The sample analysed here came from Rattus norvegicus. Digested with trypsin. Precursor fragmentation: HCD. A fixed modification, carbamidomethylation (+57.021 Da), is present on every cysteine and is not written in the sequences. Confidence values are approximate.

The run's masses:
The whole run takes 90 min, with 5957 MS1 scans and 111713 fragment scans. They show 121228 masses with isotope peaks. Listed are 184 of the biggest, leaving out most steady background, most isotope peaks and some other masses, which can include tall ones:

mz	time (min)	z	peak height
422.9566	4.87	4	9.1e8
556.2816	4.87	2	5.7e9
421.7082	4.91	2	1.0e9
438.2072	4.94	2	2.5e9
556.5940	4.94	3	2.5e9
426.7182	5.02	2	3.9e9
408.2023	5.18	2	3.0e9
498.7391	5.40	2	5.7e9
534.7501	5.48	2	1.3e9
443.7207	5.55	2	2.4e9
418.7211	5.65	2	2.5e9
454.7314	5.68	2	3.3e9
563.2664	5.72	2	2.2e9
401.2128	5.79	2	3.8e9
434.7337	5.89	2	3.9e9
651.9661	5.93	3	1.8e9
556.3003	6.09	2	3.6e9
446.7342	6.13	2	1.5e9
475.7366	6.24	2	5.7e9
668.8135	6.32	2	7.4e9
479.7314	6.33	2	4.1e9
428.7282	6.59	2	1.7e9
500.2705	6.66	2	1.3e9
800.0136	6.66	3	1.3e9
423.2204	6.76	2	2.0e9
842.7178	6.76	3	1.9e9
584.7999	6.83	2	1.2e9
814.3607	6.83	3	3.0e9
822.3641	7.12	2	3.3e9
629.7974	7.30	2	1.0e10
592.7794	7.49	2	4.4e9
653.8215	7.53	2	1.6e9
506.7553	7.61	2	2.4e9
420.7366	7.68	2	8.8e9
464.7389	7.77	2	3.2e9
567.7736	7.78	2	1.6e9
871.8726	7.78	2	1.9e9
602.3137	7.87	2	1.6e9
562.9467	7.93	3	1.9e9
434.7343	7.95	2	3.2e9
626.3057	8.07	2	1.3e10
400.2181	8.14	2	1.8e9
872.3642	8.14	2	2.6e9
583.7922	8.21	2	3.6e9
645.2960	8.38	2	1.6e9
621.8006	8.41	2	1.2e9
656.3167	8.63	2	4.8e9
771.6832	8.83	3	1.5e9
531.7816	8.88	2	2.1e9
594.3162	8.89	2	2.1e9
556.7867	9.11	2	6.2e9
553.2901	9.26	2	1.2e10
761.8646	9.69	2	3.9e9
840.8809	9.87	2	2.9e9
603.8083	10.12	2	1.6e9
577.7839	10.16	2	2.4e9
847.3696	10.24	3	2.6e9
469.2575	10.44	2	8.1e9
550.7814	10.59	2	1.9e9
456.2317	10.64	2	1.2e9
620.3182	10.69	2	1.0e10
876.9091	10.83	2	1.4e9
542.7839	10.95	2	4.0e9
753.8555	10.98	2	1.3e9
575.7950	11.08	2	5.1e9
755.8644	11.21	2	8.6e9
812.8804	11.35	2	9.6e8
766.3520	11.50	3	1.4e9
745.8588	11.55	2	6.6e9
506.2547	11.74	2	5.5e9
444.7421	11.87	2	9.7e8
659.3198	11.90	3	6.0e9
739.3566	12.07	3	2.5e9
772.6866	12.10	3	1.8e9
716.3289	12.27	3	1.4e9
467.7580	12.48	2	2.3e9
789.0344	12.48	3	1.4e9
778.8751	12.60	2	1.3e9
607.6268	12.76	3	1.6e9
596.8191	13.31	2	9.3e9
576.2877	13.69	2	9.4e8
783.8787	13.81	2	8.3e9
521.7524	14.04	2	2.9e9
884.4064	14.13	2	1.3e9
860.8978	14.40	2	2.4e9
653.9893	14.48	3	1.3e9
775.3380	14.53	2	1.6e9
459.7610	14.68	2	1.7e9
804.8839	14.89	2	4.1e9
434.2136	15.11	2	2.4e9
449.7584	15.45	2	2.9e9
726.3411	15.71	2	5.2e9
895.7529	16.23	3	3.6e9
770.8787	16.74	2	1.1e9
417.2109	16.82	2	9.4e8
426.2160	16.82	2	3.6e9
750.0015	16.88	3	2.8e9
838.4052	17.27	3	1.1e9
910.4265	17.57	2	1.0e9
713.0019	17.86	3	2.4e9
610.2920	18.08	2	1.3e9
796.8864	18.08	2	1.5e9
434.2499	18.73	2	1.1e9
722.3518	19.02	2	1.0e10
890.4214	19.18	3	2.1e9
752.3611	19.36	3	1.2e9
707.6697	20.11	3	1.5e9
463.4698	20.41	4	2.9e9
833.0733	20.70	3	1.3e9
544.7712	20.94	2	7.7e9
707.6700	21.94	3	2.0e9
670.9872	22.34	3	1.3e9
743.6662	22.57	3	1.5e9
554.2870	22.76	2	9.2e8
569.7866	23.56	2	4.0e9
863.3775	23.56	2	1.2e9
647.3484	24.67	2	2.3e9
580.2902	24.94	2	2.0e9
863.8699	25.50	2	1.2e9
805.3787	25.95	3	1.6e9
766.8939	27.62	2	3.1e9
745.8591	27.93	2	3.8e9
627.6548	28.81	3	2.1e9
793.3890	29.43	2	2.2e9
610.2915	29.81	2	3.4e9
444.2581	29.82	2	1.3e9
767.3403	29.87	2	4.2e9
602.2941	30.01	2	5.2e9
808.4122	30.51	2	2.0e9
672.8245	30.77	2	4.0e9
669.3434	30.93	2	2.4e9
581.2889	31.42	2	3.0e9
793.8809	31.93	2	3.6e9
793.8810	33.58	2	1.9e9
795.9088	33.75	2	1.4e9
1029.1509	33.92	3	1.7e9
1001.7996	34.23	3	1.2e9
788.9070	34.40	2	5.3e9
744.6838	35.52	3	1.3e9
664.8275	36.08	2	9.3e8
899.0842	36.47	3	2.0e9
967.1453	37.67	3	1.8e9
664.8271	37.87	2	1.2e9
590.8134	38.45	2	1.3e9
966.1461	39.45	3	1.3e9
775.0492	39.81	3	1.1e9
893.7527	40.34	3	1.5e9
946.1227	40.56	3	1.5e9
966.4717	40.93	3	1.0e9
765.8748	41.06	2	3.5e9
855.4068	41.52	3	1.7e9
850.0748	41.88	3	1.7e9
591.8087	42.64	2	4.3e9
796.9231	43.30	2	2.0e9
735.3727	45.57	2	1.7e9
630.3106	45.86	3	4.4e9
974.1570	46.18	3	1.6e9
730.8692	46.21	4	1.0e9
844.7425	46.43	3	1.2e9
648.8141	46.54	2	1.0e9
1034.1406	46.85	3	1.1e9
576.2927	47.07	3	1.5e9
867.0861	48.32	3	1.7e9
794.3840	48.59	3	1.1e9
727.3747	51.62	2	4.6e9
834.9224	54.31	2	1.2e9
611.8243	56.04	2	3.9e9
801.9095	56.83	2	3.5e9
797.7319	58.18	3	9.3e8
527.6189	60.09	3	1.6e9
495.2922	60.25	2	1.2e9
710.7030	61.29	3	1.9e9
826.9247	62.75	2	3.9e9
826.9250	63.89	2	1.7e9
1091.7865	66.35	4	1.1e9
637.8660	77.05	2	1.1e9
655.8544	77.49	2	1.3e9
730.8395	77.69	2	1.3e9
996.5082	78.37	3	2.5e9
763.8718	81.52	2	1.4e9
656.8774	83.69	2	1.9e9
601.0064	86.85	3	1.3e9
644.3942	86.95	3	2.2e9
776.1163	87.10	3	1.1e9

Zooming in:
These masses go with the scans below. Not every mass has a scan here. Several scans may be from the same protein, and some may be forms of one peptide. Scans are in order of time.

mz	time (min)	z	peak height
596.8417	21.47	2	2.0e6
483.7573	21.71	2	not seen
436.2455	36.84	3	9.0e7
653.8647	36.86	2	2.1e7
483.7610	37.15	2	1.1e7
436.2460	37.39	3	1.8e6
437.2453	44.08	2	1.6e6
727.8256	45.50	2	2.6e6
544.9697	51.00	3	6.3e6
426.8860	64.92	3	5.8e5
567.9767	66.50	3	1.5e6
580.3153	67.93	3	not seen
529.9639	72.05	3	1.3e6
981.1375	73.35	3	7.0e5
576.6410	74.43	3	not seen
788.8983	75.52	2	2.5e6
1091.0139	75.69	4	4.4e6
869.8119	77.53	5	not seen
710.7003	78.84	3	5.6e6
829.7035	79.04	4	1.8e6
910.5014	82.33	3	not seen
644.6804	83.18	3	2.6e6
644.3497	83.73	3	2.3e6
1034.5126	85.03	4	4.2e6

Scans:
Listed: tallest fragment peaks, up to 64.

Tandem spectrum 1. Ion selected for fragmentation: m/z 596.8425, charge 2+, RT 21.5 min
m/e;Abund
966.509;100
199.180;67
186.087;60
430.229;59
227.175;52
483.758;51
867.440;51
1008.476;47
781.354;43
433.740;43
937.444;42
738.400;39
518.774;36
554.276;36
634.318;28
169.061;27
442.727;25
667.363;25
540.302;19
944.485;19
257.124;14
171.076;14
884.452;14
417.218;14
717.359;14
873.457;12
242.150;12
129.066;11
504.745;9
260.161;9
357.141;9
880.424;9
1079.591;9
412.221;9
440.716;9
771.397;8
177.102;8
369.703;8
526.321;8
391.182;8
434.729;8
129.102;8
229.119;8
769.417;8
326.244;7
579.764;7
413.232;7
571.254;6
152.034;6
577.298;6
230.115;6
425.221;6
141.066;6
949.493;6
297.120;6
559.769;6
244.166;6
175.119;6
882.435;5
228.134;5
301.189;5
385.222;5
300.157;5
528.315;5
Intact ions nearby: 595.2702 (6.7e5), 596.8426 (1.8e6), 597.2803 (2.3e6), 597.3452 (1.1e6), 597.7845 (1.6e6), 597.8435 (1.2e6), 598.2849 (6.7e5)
Likeliest peptide: IIVEALHNQR [99%]
Assigned peaks: 175.119 y1 | 417.218 y3 | 554.276 y4 | 667.363 y5 | 738.400 y6 | 369.703 y6^2 | 867.440 y7 | 966.509 y8 | 483.758 y8^2 | 1079.591 y9 | 540.302 y9^2 | 227.175 b2 | 326.244 b3 | 526.321 b5 | 425.221 y7-H2O^2 | 949.493 y8-NH3 | 199.180 a2 | 229.119 int VE | 300.157 int VEA

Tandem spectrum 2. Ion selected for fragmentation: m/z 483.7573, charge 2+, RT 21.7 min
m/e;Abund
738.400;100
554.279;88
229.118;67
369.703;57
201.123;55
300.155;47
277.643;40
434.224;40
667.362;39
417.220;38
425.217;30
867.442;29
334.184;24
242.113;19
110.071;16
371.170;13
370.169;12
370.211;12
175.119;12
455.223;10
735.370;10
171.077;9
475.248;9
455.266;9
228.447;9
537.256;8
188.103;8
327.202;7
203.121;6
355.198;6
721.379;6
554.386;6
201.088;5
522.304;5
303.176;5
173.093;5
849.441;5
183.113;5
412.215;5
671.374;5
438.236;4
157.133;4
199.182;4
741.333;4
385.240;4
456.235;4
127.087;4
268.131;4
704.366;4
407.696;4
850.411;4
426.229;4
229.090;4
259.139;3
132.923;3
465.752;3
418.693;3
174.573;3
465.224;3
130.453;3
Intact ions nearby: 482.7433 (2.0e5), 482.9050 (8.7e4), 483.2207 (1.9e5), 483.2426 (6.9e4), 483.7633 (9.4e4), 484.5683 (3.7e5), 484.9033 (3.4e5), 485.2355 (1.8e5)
Relative to scan 1, the neutral mass is about 226.17 Da lighter. The peaks in common include that scan's y1, y3, y4, y5, y6, y6^2 and y7. Shifted by that mass: scan 1's b5 to 300.155 (b3 here).
Likeliest peptide: VEALHNQR [99%]
Assigned peaks: 175.119 y1 | 303.176 y2 | 417.220 y3 | 554.279 y4 | 277.643 y4^2 | 667.362 y5 | 334.184 y5^2 | 738.400 y6 | 369.703 y6^2 | 867.442 y7 | 434.224 y7^2 | 229.118 b2 | 300.155 b3 | 537.256 y4-NH3 | 721.379 y6-NH3 | 850.411 y7-NH3 | 425.217 y7-H2O^2 | 201.123 a2 | 475.248 parent-NH3^2 | 173.093 int EA-CO | 201.088 int EA | 110.071 immonium H

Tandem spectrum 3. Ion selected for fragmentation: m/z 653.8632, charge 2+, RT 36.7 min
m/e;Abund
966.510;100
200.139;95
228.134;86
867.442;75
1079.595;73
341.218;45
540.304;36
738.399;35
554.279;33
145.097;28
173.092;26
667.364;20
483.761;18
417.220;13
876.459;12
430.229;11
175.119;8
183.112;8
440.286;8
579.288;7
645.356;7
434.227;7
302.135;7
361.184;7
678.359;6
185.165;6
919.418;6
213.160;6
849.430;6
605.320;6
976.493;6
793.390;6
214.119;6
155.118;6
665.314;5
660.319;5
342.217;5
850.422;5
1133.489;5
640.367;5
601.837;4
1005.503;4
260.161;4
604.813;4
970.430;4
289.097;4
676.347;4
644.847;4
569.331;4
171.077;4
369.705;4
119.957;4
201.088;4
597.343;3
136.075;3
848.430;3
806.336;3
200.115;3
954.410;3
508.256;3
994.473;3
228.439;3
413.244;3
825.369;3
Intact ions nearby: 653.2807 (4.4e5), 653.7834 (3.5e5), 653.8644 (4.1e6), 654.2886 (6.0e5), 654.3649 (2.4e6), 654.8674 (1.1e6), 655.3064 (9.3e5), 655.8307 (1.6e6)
Compared with scan 1, this peptide measures about 114.04 Da heavier. Shared peaks include that scan's y5, y6, y6^2, y7, y8, y8^2, y9 and y9^2. Shifted by that mass: scan 1's b2 to 341.218 (b3 here), b3 to 440.286 (b4 here), b5 to 640.367 (b6 here).
Likeliest peptide: NIIVEALHNQR [99%]
Assigned peaks: 175.119 y1 | 417.220 y3 | 554.279 y4 | 667.364 y5 | 738.399 y6 | 369.705 y6^2 | 867.442 y7 | 434.227 y7^2 | 966.510 y8 | 483.761 y8^2 | 1079.595 y9 | 540.304 y9^2 | 228.134 b2 | 341.218 b3 | 440.286 b4 | 569.331 b5 | 640.367 b6 | 849.430 y7-H2O | 850.422 y7-NH3 | 200.139 a2 | 645.356 parent-NH3^2 | 173.092 int EA-CO | 185.165 int IV-CO | 201.088 int EA | 213.160 int IV

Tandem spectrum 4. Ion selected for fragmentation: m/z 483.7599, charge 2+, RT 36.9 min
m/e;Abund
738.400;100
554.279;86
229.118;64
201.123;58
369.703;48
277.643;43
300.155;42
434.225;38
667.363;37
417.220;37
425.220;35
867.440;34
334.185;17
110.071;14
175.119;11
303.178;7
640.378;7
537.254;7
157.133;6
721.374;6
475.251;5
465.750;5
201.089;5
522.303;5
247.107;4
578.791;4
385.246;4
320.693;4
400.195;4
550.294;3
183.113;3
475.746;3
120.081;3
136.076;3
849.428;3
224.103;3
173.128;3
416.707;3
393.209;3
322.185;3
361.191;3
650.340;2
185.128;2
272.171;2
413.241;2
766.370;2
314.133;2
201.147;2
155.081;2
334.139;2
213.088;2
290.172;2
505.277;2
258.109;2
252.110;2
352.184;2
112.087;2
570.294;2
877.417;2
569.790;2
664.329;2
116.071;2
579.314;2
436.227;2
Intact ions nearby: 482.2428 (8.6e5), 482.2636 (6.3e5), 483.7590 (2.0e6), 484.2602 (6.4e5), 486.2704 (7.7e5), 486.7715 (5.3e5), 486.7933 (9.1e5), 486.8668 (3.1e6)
The same precursor as scan 2, but 15 min later. The peaks in common include that scan's y4, y4^2, y5, y5^2, y6, y6^2, y7 and y7^2.
Likeliest peptide: VEALHNQR [99%]
Assigned peaks: 175.119 y1 | 303.178 y2 | 417.220 y3 | 554.279 y4 | 277.643 y4^2 | 667.363 y5 | 334.185 y5^2 | 738.400 y6 | 369.703 y6^2 | 867.440 y7 | 434.225 y7^2 | 229.118 b2 | 300.155 b3 | 413.241 b4 | 550.294 b5 | 400.195 y3-NH3 | 537.254 y4-NH3 | 650.340 y5-NH3 | 721.374 y6-NH3 | 361.191 y6-NH3^2 | 849.428 y7-H2O | 425.220 y7-H2O^2 | 201.123 a2 | 385.246 a4 | 522.303 a5 | 475.251 parent-NH3^2 | 157.133 int AL-CO | 185.128 int AL | 252.110 int HN | 322.185 int ALH | 436.227 int ALHN | 110.071 immonium H | 112.087 immonium R-NH3

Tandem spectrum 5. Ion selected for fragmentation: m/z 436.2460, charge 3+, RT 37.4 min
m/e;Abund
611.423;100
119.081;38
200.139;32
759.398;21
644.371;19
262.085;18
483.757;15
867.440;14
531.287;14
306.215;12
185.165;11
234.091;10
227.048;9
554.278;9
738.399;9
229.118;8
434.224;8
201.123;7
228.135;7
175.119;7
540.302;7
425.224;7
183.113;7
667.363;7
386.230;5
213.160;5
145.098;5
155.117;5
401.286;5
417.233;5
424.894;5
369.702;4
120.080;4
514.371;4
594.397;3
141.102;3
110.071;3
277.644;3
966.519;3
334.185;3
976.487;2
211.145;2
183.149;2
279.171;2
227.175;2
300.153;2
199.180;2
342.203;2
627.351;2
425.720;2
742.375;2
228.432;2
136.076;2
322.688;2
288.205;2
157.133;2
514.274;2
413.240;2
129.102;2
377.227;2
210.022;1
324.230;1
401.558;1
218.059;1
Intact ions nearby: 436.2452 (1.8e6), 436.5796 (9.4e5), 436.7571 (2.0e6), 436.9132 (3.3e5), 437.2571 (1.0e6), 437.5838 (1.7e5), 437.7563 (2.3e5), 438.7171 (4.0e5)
Same neutral mass as scan 3, in a different charge state. Shared peaks include scan 3's y5, y6, y6^2, y7, y7^2, y8, y8^2 and y9^2.
Likeliest peptide: NIIVEALHNQR [99%]
Assigned peaks: 175.119 y1 | 554.278 y4 | 277.644 y4^2 | 667.363 y5 | 334.185 y5^2 | 738.399 y6 | 369.702 y6^2 | 867.440 y7 | 434.224 y7^2 | 966.519 y8 | 483.757 y8^2 | 540.302 y9^2 | 228.135 b2 | 425.224 y7-H2O^2 | 531.287 y9-H2O^2 | 200.139 a2 | 300.153 int VEA | 342.203 int IVE | 413.240 int IVEA | 110.071 immonium H

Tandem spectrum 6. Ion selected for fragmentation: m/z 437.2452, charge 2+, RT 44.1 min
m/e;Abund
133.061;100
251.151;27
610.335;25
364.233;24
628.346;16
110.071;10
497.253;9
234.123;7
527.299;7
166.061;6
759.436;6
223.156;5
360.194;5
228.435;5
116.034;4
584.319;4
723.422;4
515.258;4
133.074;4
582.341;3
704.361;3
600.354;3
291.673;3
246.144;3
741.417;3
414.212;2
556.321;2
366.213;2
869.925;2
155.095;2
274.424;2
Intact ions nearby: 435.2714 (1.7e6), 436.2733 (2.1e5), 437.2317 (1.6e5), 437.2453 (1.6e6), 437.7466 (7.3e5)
Likeliest peptide: IHLYTLN [98%]
Assigned peaks: 133.061 y1 | 246.144 y2 | 251.151 b2 | 364.233 b3 | 527.299 b4 | 628.346 b5 | 116.034 y1-NH3 | 610.335 b5-H2O | 723.422 b6-H2O | 223.156 a2 | 600.354 a5 | 414.212 int HLY | 515.258 int HLYT | 110.071 immonium H

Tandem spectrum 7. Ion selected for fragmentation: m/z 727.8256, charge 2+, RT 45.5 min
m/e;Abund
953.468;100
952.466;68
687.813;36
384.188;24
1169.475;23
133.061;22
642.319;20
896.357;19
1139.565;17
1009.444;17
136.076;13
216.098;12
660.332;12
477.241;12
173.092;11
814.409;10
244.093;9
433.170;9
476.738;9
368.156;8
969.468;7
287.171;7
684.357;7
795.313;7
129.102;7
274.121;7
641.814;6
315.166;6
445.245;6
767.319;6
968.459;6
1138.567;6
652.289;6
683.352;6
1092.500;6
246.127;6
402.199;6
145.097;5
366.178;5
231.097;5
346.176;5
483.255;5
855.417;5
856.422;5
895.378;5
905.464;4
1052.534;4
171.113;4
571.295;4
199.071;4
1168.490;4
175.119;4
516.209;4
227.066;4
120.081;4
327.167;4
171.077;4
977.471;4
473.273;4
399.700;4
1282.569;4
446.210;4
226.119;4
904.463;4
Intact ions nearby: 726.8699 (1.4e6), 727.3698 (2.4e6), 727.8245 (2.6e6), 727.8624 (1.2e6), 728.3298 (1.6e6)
Likeliest peptide: TPFVTNPGYDTEN [99%]
Assigned peaks: 133.061 y1 | 795.313 y7 | 346.176 b3 | 445.245 b4 | 660.332 b6 | 814.409 b8 | 977.471 b9 | 1092.500 b10 | 244.093 y2-H2O | 642.319 b6-H2O | 171.113 a2 | 120.081 immonium F | 136.076 immonium Y

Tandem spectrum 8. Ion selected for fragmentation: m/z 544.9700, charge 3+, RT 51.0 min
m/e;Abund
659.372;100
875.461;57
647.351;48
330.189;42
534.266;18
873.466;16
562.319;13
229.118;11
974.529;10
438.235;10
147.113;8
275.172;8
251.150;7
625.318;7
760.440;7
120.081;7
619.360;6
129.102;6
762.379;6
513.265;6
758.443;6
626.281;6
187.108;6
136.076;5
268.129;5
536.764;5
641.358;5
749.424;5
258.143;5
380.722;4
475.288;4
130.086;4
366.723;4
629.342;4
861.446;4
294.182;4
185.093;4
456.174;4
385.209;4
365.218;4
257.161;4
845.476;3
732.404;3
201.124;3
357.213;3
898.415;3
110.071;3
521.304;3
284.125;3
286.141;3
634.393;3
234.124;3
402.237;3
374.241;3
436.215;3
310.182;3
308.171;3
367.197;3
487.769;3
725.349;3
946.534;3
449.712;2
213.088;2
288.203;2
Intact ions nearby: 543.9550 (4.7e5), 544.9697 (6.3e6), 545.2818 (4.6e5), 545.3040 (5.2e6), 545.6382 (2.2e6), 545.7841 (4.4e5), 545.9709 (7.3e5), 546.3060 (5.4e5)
Likeliest peptide: LHGPEILDVPSTVQK [99%]
Assigned peaks: 147.113 y1 | 275.172 y2 | 374.241 y3 | 475.288 y4 | 562.319 y5 | 659.372 y6 | 330.189 y6^2 | 758.443 y7 | 873.466 y8 | 251.150 b2 | 308.171 b3 | 534.266 b5 | 647.351 b6 | 760.440 b7 | 380.722 b7^2 | 875.461 b8 | 438.235 b8^2 | 974.529 b9 | 487.769 b9^2 | 129.102 y1-H2O | 130.086 y1-NH3 | 257.161 y2-H2O | 258.143 y2-NH3 | 357.213 y3-NH3 | 641.358 y6-H2O | 629.342 b6-H2O | 619.360 a6 | 946.534 a9 | 185.093 int PS | 201.124 int TV | 229.118 int LD | 268.129 int PST-H2O | 284.125 int GPE | 286.141 int PST | 385.209 int VPST | 513.265 int PSTVQ | 110.071 immonium H

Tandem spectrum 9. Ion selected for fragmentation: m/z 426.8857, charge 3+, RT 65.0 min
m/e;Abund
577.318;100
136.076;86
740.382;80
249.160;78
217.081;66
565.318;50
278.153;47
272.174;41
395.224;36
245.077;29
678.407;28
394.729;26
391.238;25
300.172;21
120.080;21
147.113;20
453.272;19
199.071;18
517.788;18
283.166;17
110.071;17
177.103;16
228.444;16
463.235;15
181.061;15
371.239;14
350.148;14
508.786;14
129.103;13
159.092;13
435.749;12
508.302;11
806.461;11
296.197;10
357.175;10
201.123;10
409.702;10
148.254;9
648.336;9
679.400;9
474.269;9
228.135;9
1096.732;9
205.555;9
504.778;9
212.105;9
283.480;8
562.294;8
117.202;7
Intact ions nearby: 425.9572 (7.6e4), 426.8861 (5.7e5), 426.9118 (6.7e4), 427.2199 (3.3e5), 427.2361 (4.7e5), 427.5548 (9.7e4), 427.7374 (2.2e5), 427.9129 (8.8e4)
Likeliest peptide: DEEVQIGHVPR [99%]
Assigned peaks: 272.174 y2 | 371.239 y3 | 508.302 y4 | 565.318 y5 | 283.166 y5^2 | 678.407 y6 | 806.461 y7 | 453.272 y8^2 | 517.788 y9^2 | 245.077 b2 | 395.224 y7-NH3^2 | 508.786 y9-H2O^2 | 217.081 a2 | 357.175 int EVQ | 110.071 immonium H

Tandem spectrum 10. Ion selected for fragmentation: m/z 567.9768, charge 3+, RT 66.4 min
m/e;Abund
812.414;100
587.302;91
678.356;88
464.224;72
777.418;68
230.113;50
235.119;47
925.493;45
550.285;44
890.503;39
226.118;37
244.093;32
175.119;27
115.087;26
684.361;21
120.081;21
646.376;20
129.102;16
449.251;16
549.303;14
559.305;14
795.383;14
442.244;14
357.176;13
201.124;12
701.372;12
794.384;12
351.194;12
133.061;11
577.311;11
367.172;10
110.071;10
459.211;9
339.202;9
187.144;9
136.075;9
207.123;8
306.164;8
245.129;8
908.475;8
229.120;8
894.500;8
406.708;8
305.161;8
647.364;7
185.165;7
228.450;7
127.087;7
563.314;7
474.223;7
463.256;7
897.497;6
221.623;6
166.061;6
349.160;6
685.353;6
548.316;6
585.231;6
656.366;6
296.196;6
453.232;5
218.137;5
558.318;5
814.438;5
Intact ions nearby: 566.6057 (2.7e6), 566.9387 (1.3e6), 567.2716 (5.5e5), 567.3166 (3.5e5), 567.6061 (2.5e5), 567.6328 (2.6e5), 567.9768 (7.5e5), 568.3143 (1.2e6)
Likeliest peptide: KTDELPQLVTLPHPN [99%]
Assigned peaks: 133.061 y1 | 230.113 y2 | 367.172 y3 | 464.224 y4 | 577.311 y5 | 678.356 y6 | 777.418 y7 | 890.503 y8 | 558.318 y10^2 | 474.223 b4 | 587.302 b5 | 684.361 b6 | 812.414 b7 | 406.708 b7^2 | 925.493 b8 | 463.256 b8^2 | 563.314 b10^2 | 349.160 y3-H2O | 549.303 y10-H2O^2 | 795.383 b7-NH3 | 908.475 b8-NH3 | 559.305 a5 | 897.497 a8 | 201.124 int VT | 207.123 int PH-CO | 226.118 int PQ | 235.119 int PH | 339.202 int LPQ | 449.251 int TLPH | 459.211 int TDEL | 110.071 immonium H

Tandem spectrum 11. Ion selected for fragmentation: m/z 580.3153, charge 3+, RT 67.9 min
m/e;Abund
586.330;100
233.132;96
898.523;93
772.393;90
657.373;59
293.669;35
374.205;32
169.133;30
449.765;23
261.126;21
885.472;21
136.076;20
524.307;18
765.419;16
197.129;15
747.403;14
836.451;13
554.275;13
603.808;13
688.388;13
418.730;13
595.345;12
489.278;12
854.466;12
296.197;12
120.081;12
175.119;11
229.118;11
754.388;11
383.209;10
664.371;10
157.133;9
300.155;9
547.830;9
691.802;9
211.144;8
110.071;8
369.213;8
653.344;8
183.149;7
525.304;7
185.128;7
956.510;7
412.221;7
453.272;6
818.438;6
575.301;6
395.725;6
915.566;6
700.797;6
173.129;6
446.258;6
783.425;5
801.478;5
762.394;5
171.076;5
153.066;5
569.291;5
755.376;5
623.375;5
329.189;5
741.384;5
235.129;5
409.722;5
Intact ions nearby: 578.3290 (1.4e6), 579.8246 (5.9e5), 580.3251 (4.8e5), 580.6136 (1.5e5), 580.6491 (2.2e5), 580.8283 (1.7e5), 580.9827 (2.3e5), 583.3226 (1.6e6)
Likeliest peptide: PVVIDASTAIDAPSNLR [99%]
Assigned peaks: 175.119 y1 | 489.278 y4 | 586.330 y5 | 293.669 y5^2 | 657.373 y6 | 329.189 y6^2 | 772.393 y7 | 885.472 y8 | 956.510 y9 | 197.129 b2 | 296.197 b3 | 524.307 b5 | 595.345 b6 | 783.425 b8 | 854.466 b9 | 754.388 y7-H2O | 664.371 b7-H2O | 765.419 b8-H2O | 836.451 b9-H2O | 169.133 a2 | 157.133 int AI-CO | 185.128 int AI | 229.118 int ID | 300.155 int IDA | 412.221 int PSNL

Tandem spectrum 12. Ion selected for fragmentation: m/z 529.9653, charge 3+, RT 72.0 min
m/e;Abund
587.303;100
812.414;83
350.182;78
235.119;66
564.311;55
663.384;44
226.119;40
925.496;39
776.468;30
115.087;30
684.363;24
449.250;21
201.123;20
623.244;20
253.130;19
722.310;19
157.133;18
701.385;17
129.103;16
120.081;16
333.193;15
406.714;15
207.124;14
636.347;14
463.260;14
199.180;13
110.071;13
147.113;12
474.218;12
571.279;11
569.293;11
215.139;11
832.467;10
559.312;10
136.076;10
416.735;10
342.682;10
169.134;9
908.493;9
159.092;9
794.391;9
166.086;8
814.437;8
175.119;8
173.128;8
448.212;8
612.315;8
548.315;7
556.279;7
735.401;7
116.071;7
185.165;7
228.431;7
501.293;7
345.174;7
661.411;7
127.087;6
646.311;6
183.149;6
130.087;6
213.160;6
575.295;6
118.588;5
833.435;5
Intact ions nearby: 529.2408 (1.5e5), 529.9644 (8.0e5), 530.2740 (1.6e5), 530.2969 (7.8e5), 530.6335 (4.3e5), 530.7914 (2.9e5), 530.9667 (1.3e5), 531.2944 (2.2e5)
Compared with scan 10, the neutral mass is about 114.03 Da lighter. The peaks in common include that scan's b4, b5, b6, b7, b7^2 and b8. Shifted by that mass: scan 10's y3 to 253.130 (y2 here), y4 to 350.182 (y3 here), y6 to 564.311 (y5 here), y7 to 663.384 (y6 here), y8 to 776.468 (y7 here).
Likeliest peptide: KTDELPQLVTLPHP [99%]
Assigned peaks: 116.071 y1 | 253.130 y2 | 350.182 y3 | 463.260 y4 | 564.311 y5 | 663.384 y6 | 776.468 y7 | 501.293 y9^2 | 345.174 b3 | 474.218 b4 | 587.303 b5 | 684.363 b6 | 342.682 b6^2 | 812.414 b7 | 406.714 b7^2 | 925.496 b8 | 235.119 y2-H2O | 569.293 b5-H2O | 559.312 a5 | 173.128 int VT-CO | 185.165 int LV-CO | 201.123 int VT | 213.160 int LV | 215.139 int TL | 226.119 int PQ | 449.250 int TLPH | 110.071 immonium H

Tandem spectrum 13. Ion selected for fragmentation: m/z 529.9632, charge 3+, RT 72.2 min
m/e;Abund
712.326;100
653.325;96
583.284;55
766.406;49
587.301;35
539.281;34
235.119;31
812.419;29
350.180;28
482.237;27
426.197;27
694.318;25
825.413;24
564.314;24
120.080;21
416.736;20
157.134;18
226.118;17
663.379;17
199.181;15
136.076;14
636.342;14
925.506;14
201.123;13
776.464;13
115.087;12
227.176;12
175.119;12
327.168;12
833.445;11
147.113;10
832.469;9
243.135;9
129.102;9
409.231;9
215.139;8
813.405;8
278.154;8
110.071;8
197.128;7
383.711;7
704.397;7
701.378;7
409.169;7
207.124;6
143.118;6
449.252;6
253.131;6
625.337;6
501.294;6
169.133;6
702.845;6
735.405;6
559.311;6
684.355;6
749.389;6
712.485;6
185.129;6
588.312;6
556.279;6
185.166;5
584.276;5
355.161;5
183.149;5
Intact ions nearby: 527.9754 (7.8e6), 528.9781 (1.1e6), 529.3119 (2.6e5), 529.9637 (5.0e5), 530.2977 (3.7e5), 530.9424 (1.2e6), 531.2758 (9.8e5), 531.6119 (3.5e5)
Same precursor as scan 12 and at about the same time. Recurring here: scan 12's b7, b8, y2, y3, y5, y6, y7 and y9^2.
Likeliest peptide: KTDELPQLVTLPHP [99%]
Assigned peaks: 253.131 y2 | 350.180 y3 | 564.314 y5 | 663.379 y6 | 776.464 y7 | 501.294 y9^2 | 587.301 b5 | 684.355 b6 | 812.419 b7 | 925.506 b8 | 235.119 y2-H2O | 327.168 b3-H2O | 559.311 a5 | 110.071 immonium H

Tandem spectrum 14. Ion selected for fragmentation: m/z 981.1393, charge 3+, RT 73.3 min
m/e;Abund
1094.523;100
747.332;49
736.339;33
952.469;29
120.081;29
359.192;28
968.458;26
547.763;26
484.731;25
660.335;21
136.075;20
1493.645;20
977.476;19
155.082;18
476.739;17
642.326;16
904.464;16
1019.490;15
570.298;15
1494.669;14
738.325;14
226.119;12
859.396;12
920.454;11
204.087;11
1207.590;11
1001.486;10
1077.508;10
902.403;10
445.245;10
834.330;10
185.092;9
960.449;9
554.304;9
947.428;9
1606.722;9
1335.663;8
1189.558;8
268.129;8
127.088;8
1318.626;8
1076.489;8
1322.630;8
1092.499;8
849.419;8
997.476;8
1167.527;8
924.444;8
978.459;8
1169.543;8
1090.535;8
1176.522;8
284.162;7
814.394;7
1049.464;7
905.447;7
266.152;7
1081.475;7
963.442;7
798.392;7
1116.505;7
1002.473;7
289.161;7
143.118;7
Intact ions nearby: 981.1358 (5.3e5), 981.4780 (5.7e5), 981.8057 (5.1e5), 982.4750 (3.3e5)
Relative to scan 7, the neutral mass is about 1486.76 Da heavier. Recurring here: scan 7's b4, b6, b9 and b10.
Likeliest peptide: TPFVTNPGYDTENGIQLPGTSHQQPSVG [90%]
Assigned peaks: 359.192 y4 | 997.476 y10 | 1094.523 y11 | 547.763 y11^2 | 1207.590 y12 | 1335.663 y13 | 445.245 b4 | 660.335 b6 | 977.476 b9 | 1092.499 b10 | 1493.645 b14 | 1606.722 b15 | 1077.508 y11-NH3 | 1318.626 y13-NH3 | 1189.558 y23-H2O^2 | 642.326 b6-H2O | 960.449 b9-NH3 | 1176.522 b11-NH3 | 127.088 int PG-CO | 155.082 int PG | 185.092 int PS | 226.119 int QP | 284.162 int PSV | 120.081 immonium F | 136.075 immonium Y

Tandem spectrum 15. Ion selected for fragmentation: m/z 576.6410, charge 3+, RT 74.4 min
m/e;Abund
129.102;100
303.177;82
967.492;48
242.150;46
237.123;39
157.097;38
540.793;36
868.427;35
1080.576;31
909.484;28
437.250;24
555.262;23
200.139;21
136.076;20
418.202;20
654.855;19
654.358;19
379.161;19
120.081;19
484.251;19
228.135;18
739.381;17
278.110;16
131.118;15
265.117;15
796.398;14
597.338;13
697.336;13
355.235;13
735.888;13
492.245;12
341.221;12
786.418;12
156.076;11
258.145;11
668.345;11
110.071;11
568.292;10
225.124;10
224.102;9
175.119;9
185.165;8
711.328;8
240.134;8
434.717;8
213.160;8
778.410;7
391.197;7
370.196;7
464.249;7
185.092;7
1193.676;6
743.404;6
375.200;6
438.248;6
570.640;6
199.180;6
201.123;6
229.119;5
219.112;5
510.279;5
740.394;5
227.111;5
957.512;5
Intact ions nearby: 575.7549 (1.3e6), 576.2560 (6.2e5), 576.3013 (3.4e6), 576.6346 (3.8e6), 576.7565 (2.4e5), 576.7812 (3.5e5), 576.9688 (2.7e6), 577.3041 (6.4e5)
Likeliest peptide: GVTYNIIVEALHN(deam)QR [99%]
Assigned peaks: 175.119 y1 | 303.177 y2 | 418.202 y3 | 555.262 y4 | 668.345 y5 | 739.381 y6 | 370.196 y6^2 | 868.427 y7 | 434.717 y7^2 | 967.492 y8 | 484.251 y8^2 | 1080.576 y9 | 540.793 y9^2 | 597.338 y10^2 | 654.358 y11^2 | 735.888 y12^2 | 786.418 y13^2 | 157.097 b2 | 258.145 b3 | 240.134 b3-H2O | 743.404 b7-H2O | 129.102 a2 | 570.640 parent-H2O^3 | 185.165 int IV-CO | 200.139 int NI-CO | 201.123 int VT | 213.160 int IV | 228.135 int NI | 229.119 int VE | 237.123 int TY-CO | 265.117 int TY | 341.221 int NII | 379.161 int TYN | 391.197 int YNI | 492.245 int TYNI | 110.071 immonium H | 136.076 immonium Y | 654.855 y11^2 isotope

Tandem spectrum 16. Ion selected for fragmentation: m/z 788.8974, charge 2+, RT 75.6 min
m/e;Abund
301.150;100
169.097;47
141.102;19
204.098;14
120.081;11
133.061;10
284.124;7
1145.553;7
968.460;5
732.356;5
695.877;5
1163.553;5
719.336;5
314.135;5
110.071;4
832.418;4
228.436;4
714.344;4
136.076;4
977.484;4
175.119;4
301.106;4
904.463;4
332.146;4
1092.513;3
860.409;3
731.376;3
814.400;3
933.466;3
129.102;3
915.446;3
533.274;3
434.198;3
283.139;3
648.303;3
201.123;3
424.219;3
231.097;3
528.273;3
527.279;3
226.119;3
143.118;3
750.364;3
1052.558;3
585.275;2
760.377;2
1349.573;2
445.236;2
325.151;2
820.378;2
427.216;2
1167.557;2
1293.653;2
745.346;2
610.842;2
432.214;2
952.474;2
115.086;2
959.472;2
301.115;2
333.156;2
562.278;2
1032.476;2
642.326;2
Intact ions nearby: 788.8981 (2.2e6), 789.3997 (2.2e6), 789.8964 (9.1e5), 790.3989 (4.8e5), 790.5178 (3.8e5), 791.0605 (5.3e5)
Likeliest peptide: TETITGFQVDAIPAN [99%]
Assigned peaks: 133.061 y1 | 204.098 y2 | 301.150 y3 | 231.097 b2 | 332.146 b3 | 750.364 b7 | 977.484 b9 | 1092.513 b10 | 1163.553 b11 | 283.139 y3-H2O | 284.124 y3-NH3 | 314.135 b3-H2O | 427.216 b4-H2O | 732.356 b7-H2O | 860.409 b8-H2O | 959.472 b9-H2O | 1145.553 b11-H2O | 141.102 int PA-CO | 169.097 int PA | 333.156 int GFQ | 120.081 immonium F

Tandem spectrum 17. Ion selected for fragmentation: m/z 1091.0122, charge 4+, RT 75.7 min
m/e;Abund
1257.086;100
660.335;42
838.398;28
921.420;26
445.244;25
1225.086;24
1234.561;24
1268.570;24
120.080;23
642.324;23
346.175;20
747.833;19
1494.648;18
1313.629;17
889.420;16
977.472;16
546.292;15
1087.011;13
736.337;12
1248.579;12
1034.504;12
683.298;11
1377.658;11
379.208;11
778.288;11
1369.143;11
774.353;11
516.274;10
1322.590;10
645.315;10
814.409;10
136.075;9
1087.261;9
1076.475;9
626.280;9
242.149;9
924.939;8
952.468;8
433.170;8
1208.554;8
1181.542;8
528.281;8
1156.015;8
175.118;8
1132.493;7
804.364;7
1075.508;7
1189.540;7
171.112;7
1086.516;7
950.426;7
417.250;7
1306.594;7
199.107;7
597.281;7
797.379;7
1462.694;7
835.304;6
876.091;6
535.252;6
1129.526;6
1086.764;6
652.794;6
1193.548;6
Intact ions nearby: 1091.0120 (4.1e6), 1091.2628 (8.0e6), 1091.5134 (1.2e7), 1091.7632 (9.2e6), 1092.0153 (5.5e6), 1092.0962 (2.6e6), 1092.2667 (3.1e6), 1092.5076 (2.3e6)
Against scan 14, the neutral mass is about 1419.62 Da heavier. Shared peaks include scan 14's b4, b6 and b9.
Likeliest peptide: TPFVTNPGYDTEN(deam)GIQLPGTSHQQPSVGQQM(ox)IFEEHGFR [80%]; else PTFVTNPGYDTEN(deam)GIQLPGTSHQQPSVGQQM(ox)IFEEHGFR [10%]
Assigned peaks (first sequence): 175.118 y1 | 379.208 y3 | 516.274 y4 | 645.315 y5 | 774.353 y6 | 921.420 y7 | 1034.504 y8 | 1181.542 y9 | 797.379 y13^2 | 889.420 y15^2 | 1129.526 y19^2 | 1208.554 y21^2 | 1257.086 y22^2 | 838.398 y22^3 | 1313.629 y23^2 | 876.091 y23^3 | 1377.658 y24^2 | 1234.561 y33^3 | 199.107 b2 | 346.175 b3 | 445.244 b4 | 546.292 b5 | 660.335 b6 | 814.409 b8 | 977.472 b9 | 1193.548 b11 | 1322.590 b12 | 1494.648 b14 | 1462.694 b28^2 | 1225.086 y22-CH4SO^2 | 1248.579 y22-NH3^2 | 1369.143 y24-NH3^2 | 528.281 b5-H2O | 642.324 b6-H2O | 171.112 a2 | 417.250 a4 | 1086.516 parent-H2O^4 | 1086.764 parent-NH3^4 | 242.149 int IQ | 433.170 int PGYD | 120.080 immonium F | 136.075 immonium Y | 1087.011 parent-NH3^4 isotope | 1087.261 parent-NH3^4 2nd isotope

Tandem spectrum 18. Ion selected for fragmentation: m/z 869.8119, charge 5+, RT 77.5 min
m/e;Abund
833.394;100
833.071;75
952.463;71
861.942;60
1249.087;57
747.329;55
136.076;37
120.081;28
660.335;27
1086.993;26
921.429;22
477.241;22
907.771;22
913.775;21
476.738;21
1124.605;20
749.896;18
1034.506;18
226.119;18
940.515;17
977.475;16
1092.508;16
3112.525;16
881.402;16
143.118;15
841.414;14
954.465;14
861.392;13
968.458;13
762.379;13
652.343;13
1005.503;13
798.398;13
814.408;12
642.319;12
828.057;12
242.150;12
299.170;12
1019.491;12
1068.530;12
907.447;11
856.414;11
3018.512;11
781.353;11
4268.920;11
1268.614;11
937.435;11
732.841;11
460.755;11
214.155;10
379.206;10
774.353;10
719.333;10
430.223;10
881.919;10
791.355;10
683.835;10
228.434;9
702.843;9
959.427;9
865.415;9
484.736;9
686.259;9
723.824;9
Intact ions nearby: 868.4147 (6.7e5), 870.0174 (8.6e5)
Likeliest peptide: TPFVTNPGYDTEN(deam)GIQLPGTSHQQPSVGQQMIFEEHGFR [35%]; else TPFVTNPGYDTENGIQLPGTSHQQPSVGQQMIFEEHGFR picked at isotope +1 [15%]
Assigned peaks (first sequence): 379.206 y3 | 774.353 y6 | 921.429 y7 | 1034.506 y8 | 1249.087 y22^2 | 833.071 y22^3 | 660.335 b6 | 814.408 b8 | 977.475 b9 | 1092.508 b10 | 642.319 b6-H2O | 299.170 int GIQ | 120.081 immonium F | 136.076 immonium Y

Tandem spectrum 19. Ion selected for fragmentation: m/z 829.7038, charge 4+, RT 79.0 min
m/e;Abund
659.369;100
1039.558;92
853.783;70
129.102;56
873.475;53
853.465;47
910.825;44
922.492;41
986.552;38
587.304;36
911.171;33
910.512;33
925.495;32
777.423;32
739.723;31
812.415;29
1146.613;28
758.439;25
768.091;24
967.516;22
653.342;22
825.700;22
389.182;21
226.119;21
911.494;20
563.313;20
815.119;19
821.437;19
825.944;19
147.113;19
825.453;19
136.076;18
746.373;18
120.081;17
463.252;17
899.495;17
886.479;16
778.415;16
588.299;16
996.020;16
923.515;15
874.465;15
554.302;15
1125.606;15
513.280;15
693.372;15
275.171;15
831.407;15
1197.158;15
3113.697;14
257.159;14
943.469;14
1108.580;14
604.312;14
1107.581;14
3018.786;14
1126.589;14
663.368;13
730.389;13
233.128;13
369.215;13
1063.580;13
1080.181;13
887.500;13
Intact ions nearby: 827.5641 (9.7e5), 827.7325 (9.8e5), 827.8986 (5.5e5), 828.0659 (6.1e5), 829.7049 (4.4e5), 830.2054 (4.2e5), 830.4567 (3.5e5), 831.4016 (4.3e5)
Against scan 10, the neutral mass is about 1613.88 Da heavier. The peaks in common include that scan's b5, b7, b8, b8^2 and b10^2.
Likeliest peptide: KTDELPQLVTLPHPNLHGPEILDVPSTVQK [99%]
Assigned peaks: 147.113 y1 | 275.171 y2 | 659.369 y6 | 758.439 y7 | 873.475 y8 | 986.552 y9 | 663.368 y12^2 | 922.492 y17^2 | 1039.558 y19^2 | 693.372 y19^3 | 1146.613 y21^2 | 910.512 y25^3 | 587.304 b5 | 812.415 b7 | 925.495 b8 | 463.252 b8^2 | 1125.606 b10 | 563.313 b10^2 | 967.516 b17^2 | 996.020 b18^2 | 739.723 b20^3 | 777.423 b21^3 | 815.119 b22^3 | 853.465 b23^3 | 886.479 b24^3 | 129.102 y1-H2O | 257.159 y2-H2O | 1108.580 b10-NH3 | 554.302 b10-H2O^2 | 825.453 parent-NH3^4 | 226.119 int PQ | 825.700 parent-NH3^4 isotope

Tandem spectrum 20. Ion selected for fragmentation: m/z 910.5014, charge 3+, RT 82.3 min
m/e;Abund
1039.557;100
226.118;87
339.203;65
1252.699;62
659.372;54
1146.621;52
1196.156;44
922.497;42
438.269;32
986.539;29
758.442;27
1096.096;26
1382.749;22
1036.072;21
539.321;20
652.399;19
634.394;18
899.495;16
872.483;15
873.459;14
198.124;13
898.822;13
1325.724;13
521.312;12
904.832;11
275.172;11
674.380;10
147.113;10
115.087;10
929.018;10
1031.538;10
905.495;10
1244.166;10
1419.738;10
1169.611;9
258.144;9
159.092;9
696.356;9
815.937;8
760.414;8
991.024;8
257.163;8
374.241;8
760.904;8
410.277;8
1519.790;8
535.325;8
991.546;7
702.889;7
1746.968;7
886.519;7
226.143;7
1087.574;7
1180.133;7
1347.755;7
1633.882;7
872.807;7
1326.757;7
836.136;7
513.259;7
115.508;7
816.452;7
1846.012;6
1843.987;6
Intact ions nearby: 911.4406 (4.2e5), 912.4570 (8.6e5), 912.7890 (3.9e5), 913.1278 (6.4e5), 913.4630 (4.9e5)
Compared with scan 19, the neutral mass is about 586.30 Da lighter. Shared peaks include that scan's y2, y6, y7, y8, y9, y17^2, y19^2 and y21^2. Moved by the same mass, divided by the ion's charge: that scan's b7 to 226.118 (b2 here), b17^2 to 674.380 (b12^2 here).
Likeliest peptide: PQLVTLPHPNLHGPEILDVPSTVQK [99%]
Assigned peaks: 147.113 y1 | 275.172 y2 | 374.241 y3 | 659.372 y6 | 758.442 y7 | 873.459 y8 | 986.539 y9 | 1325.724 y12 | 1382.749 y13 | 760.414 y14^2 | 1843.987 y17 | 922.497 y17^2 | 991.024 y18^2 | 1039.557 y19^2 | 1096.096 y20^2 | 1146.621 y21^2 | 1196.156 y22^2 | 1252.699 y23^2 | 226.118 b2 | 339.203 b3 | 438.269 b4 | 539.321 b5 | 652.399 b6 | 886.519 b8 | 1347.755 b12 | 674.380 b12^2 | 702.889 b13^2 | 815.937 b15^2 | 872.483 b16^2 | 929.018 b17^2 | 1036.072 b19^2 | 257.163 y2-H2O | 258.144 y2-NH3 | 1087.574 y20-NH3^2 | 1244.166 y23-NH3^2 | 521.312 b5-H2O | 634.394 b6-H2O | 198.124 a2 | 410.277 a4 | 904.832 parent-NH3^3 | 696.356 int PHPNLH

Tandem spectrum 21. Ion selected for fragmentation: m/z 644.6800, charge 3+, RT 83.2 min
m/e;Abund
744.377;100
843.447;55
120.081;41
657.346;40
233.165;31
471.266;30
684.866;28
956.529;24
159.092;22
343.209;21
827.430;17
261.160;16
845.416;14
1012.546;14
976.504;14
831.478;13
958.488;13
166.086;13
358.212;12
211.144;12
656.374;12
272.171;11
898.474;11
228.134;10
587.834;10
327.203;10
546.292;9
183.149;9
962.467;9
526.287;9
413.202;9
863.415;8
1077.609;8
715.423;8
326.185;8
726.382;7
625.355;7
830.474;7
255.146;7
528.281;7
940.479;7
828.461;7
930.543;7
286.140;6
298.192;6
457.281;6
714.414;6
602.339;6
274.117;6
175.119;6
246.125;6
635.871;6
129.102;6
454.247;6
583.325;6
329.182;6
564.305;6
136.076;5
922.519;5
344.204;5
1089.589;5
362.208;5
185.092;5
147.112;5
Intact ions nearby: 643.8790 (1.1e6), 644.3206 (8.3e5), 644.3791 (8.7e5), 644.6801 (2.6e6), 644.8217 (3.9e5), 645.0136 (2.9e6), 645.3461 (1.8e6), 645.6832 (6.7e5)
Likeliest peptide: FLTTTPN(deam)SLLVSWQAPR [95%]
Assigned peaks: 175.119 y1 | 272.171 y2 | 343.209 y3 | 471.266 y4 | 657.346 y5 | 329.182 y5^2 | 744.377 y6 | 843.447 y7 | 956.529 y8 | 684.866 y12^2 | 261.160 b2 | 362.208 b3 | 564.305 b5 | 863.415 b8 | 976.504 b9 | 1089.589 b10 | 255.146 y2-NH3 | 326.185 y3-NH3 | 454.247 y4-NH3 | 827.430 y15-H2O^2 | 546.292 b5-H2O | 845.416 b8-H2O | 958.488 b9-H2O | 233.165 a2 | 246.125 int SW-CO | 274.117 int SW | 413.202 int PN(deam)SL | 526.287 int PN(deam)SLL | 625.355 int PN(deam)SLLV | 120.081 immonium F | 159.092 immonium W

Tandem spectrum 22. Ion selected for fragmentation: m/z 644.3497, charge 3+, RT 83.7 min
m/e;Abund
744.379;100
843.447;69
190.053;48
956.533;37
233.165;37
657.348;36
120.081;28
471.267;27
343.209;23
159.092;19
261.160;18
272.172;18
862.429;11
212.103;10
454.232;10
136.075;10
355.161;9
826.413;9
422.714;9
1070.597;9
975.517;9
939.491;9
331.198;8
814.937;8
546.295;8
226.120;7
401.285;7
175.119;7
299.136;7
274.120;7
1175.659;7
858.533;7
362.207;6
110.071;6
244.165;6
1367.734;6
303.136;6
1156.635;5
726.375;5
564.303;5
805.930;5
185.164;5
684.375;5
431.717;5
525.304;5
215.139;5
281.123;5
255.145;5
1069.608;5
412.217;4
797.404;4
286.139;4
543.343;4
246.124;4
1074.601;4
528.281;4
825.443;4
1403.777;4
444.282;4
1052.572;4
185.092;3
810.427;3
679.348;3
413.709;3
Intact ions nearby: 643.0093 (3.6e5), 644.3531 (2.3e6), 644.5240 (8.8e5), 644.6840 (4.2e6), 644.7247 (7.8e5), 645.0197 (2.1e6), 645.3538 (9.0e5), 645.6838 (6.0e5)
Relative to scan 21, the neutral mass is about 0.99 Da lighter. The peaks in common include that scan's y1, y2, y3, y4, y5, y6, y7 and y8. Moved by the same mass, divided by the ion's charge: that scan's b8 to 862.429, b9 to 975.517, y12^2 to 684.375.
Likeliest peptide: FLTTTPNSLLVSWQAPR [99%]
Assigned peaks: 175.119 y1 | 272.172 y2 | 343.209 y3 | 471.267 y4 | 657.348 y5 | 744.379 y6 | 843.447 y7 | 956.533 y8 | 1069.608 y9 | 1367.734 y12 | 684.375 y12^2 | 261.160 b2 | 362.207 b3 | 564.303 b5 | 862.429 b8 | 975.517 b9 | 255.145 y2-NH3 | 726.375 y6-H2O | 825.443 y7-H2O | 826.413 y7-NH3 | 546.295 b5-H2O | 1070.597 b10-H2O | 233.165 a2 | 212.103 int PN | 215.139 int LT | 246.124 int SW-CO | 274.120 int SW | 281.123 int PNS-H2O | 299.136 int PNS | 412.217 int PNSL | 525.304 int PNSLL | 120.081 immonium F | 159.092 immonium W

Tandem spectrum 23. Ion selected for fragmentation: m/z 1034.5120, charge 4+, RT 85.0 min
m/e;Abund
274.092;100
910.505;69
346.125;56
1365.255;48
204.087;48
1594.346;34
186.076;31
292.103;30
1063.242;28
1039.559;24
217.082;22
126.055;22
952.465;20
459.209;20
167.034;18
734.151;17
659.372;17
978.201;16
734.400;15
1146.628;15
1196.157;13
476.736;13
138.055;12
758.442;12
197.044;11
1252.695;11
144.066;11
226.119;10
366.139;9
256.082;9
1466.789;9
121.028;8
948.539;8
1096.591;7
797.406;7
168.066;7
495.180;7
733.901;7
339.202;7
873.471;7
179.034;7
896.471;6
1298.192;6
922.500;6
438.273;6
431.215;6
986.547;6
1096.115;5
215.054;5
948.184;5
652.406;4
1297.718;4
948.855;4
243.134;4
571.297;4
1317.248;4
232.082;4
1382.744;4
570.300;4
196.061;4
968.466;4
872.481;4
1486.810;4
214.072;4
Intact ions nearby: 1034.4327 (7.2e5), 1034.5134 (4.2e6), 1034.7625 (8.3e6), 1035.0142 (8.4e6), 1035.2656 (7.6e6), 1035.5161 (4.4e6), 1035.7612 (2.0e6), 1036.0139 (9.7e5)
Likeliest peptide: TDELPQLVTLPHPNLHGPEILDVPSTVQK with O-linked sugar of composition HexNAc1Hex1NeuAc2 (+947.323 Da) (unlocalised) [90%]
Assigned peaks: 659.372 y6 | 758.442 y7 | 873.471 y8 | 986.547 y9 | 1382.744 y13 | 922.500 y17^2 | 1039.559 y19^2 | 1146.628 y21^2 | 1196.157 y22^2 | 1252.695 y23^2 | 1365.255 y25^2 | 910.505 y25^3 | 217.082 b2 | 346.125 b3 | 459.209 b4 | 797.406 b7 | 896.471 b8 | 431.215 a4 | 138.055 HexNAc fragment oxonium | 144.066 HexNAc fragment oxonium | 168.066 HexNAc-2H2O oxonium | 186.076 HexNAc-H2O oxonium | 204.087 HexNAc oxonium | 274.092 NeuAc-H2O oxonium | 292.103 NeuAc oxonium | 366.139 HexHexNAc oxonium | 1063.242 Y0^3 | 1594.346 Y0^2 | 226.119 int PQ | 243.134 int EL | 339.202 int LPQ | 438.273 int PQLV | 652.406 int PQLVTL

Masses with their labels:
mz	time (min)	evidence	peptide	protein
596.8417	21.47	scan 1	IIVEALHNQR	Fn1
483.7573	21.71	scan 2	VEALHNQR	Fn1
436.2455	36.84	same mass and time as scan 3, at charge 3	NIIVEALHNQR	Fn1
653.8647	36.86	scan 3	NIIVEALHNQR	Fn1
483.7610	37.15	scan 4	VEALHNQR	Fn1
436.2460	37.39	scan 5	NIIVEALHNQR	Fn1
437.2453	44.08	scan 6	IHLYTLN	Fn1
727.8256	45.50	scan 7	TPFVTNPGYDTEN	Fn1
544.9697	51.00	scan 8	LHGPEILDVPSTVQK	Fn1
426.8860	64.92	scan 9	DEEVQIGHVPR	Fn1
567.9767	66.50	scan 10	KTDELPQLVTLPHPN	Fn1
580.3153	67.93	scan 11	PVVIDASTAIDAPSNLR	Fn1
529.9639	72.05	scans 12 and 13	KTDELPQLVTLPHP	Fn1
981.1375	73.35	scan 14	TPFVTNPGYDTENGIQLPGTSHQQPSVG	Fn1
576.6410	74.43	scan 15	GVTYNIIVEALHN(deam)QR	Fn1
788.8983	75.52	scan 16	TETITGFQVDAIPAN	Fn1
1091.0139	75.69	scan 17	TPFVTNPGYDTEN(deam)GIQLPGTSHQQPSVGQQM(ox)IFEEHGFR (uncertain)	Fn1, if the peptide is right
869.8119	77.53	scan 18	TPFVTNPGYDTEN(deam)GIQLPGTSHQQPSVGQQMIFEEHGFR (only a guess)	Fn1, if the peptide is right
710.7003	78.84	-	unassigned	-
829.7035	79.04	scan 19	KTDELPQLVTLPHPNLHGPEILDVPSTVQK	Fn1
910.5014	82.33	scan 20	PQLVTLPHPNLHGPEILDVPSTVQK	Fn1
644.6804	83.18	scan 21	FLTTTPN(deam)SLLVSWQAPR	Fn1
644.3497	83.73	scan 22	FLTTTPNSLLVSWQAPR	Fn1
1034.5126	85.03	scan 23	TDELPQLVTLPHPNLHGPEILDVPSTVQK with O-linked sugar of composition HexNAc1Hex1NeuAc2 (+947.323 Da) (unlocalised)	Fn1

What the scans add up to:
- Scans 1, 2, 3, 4, 5, 6, 7, 8, 9, 10, 11, 12, 13, 14, 15, 16, 19, 20, 21, 22 and 23: 17 peptides of Fibronectin (Fn1, P04937). These scans cover residues 1928-1942, 1971-1977, 1984-2017, 2080-2137, 2171-2181 and 2255-2269 of its 2477 residues. Scans 17 and 18 may belong here too.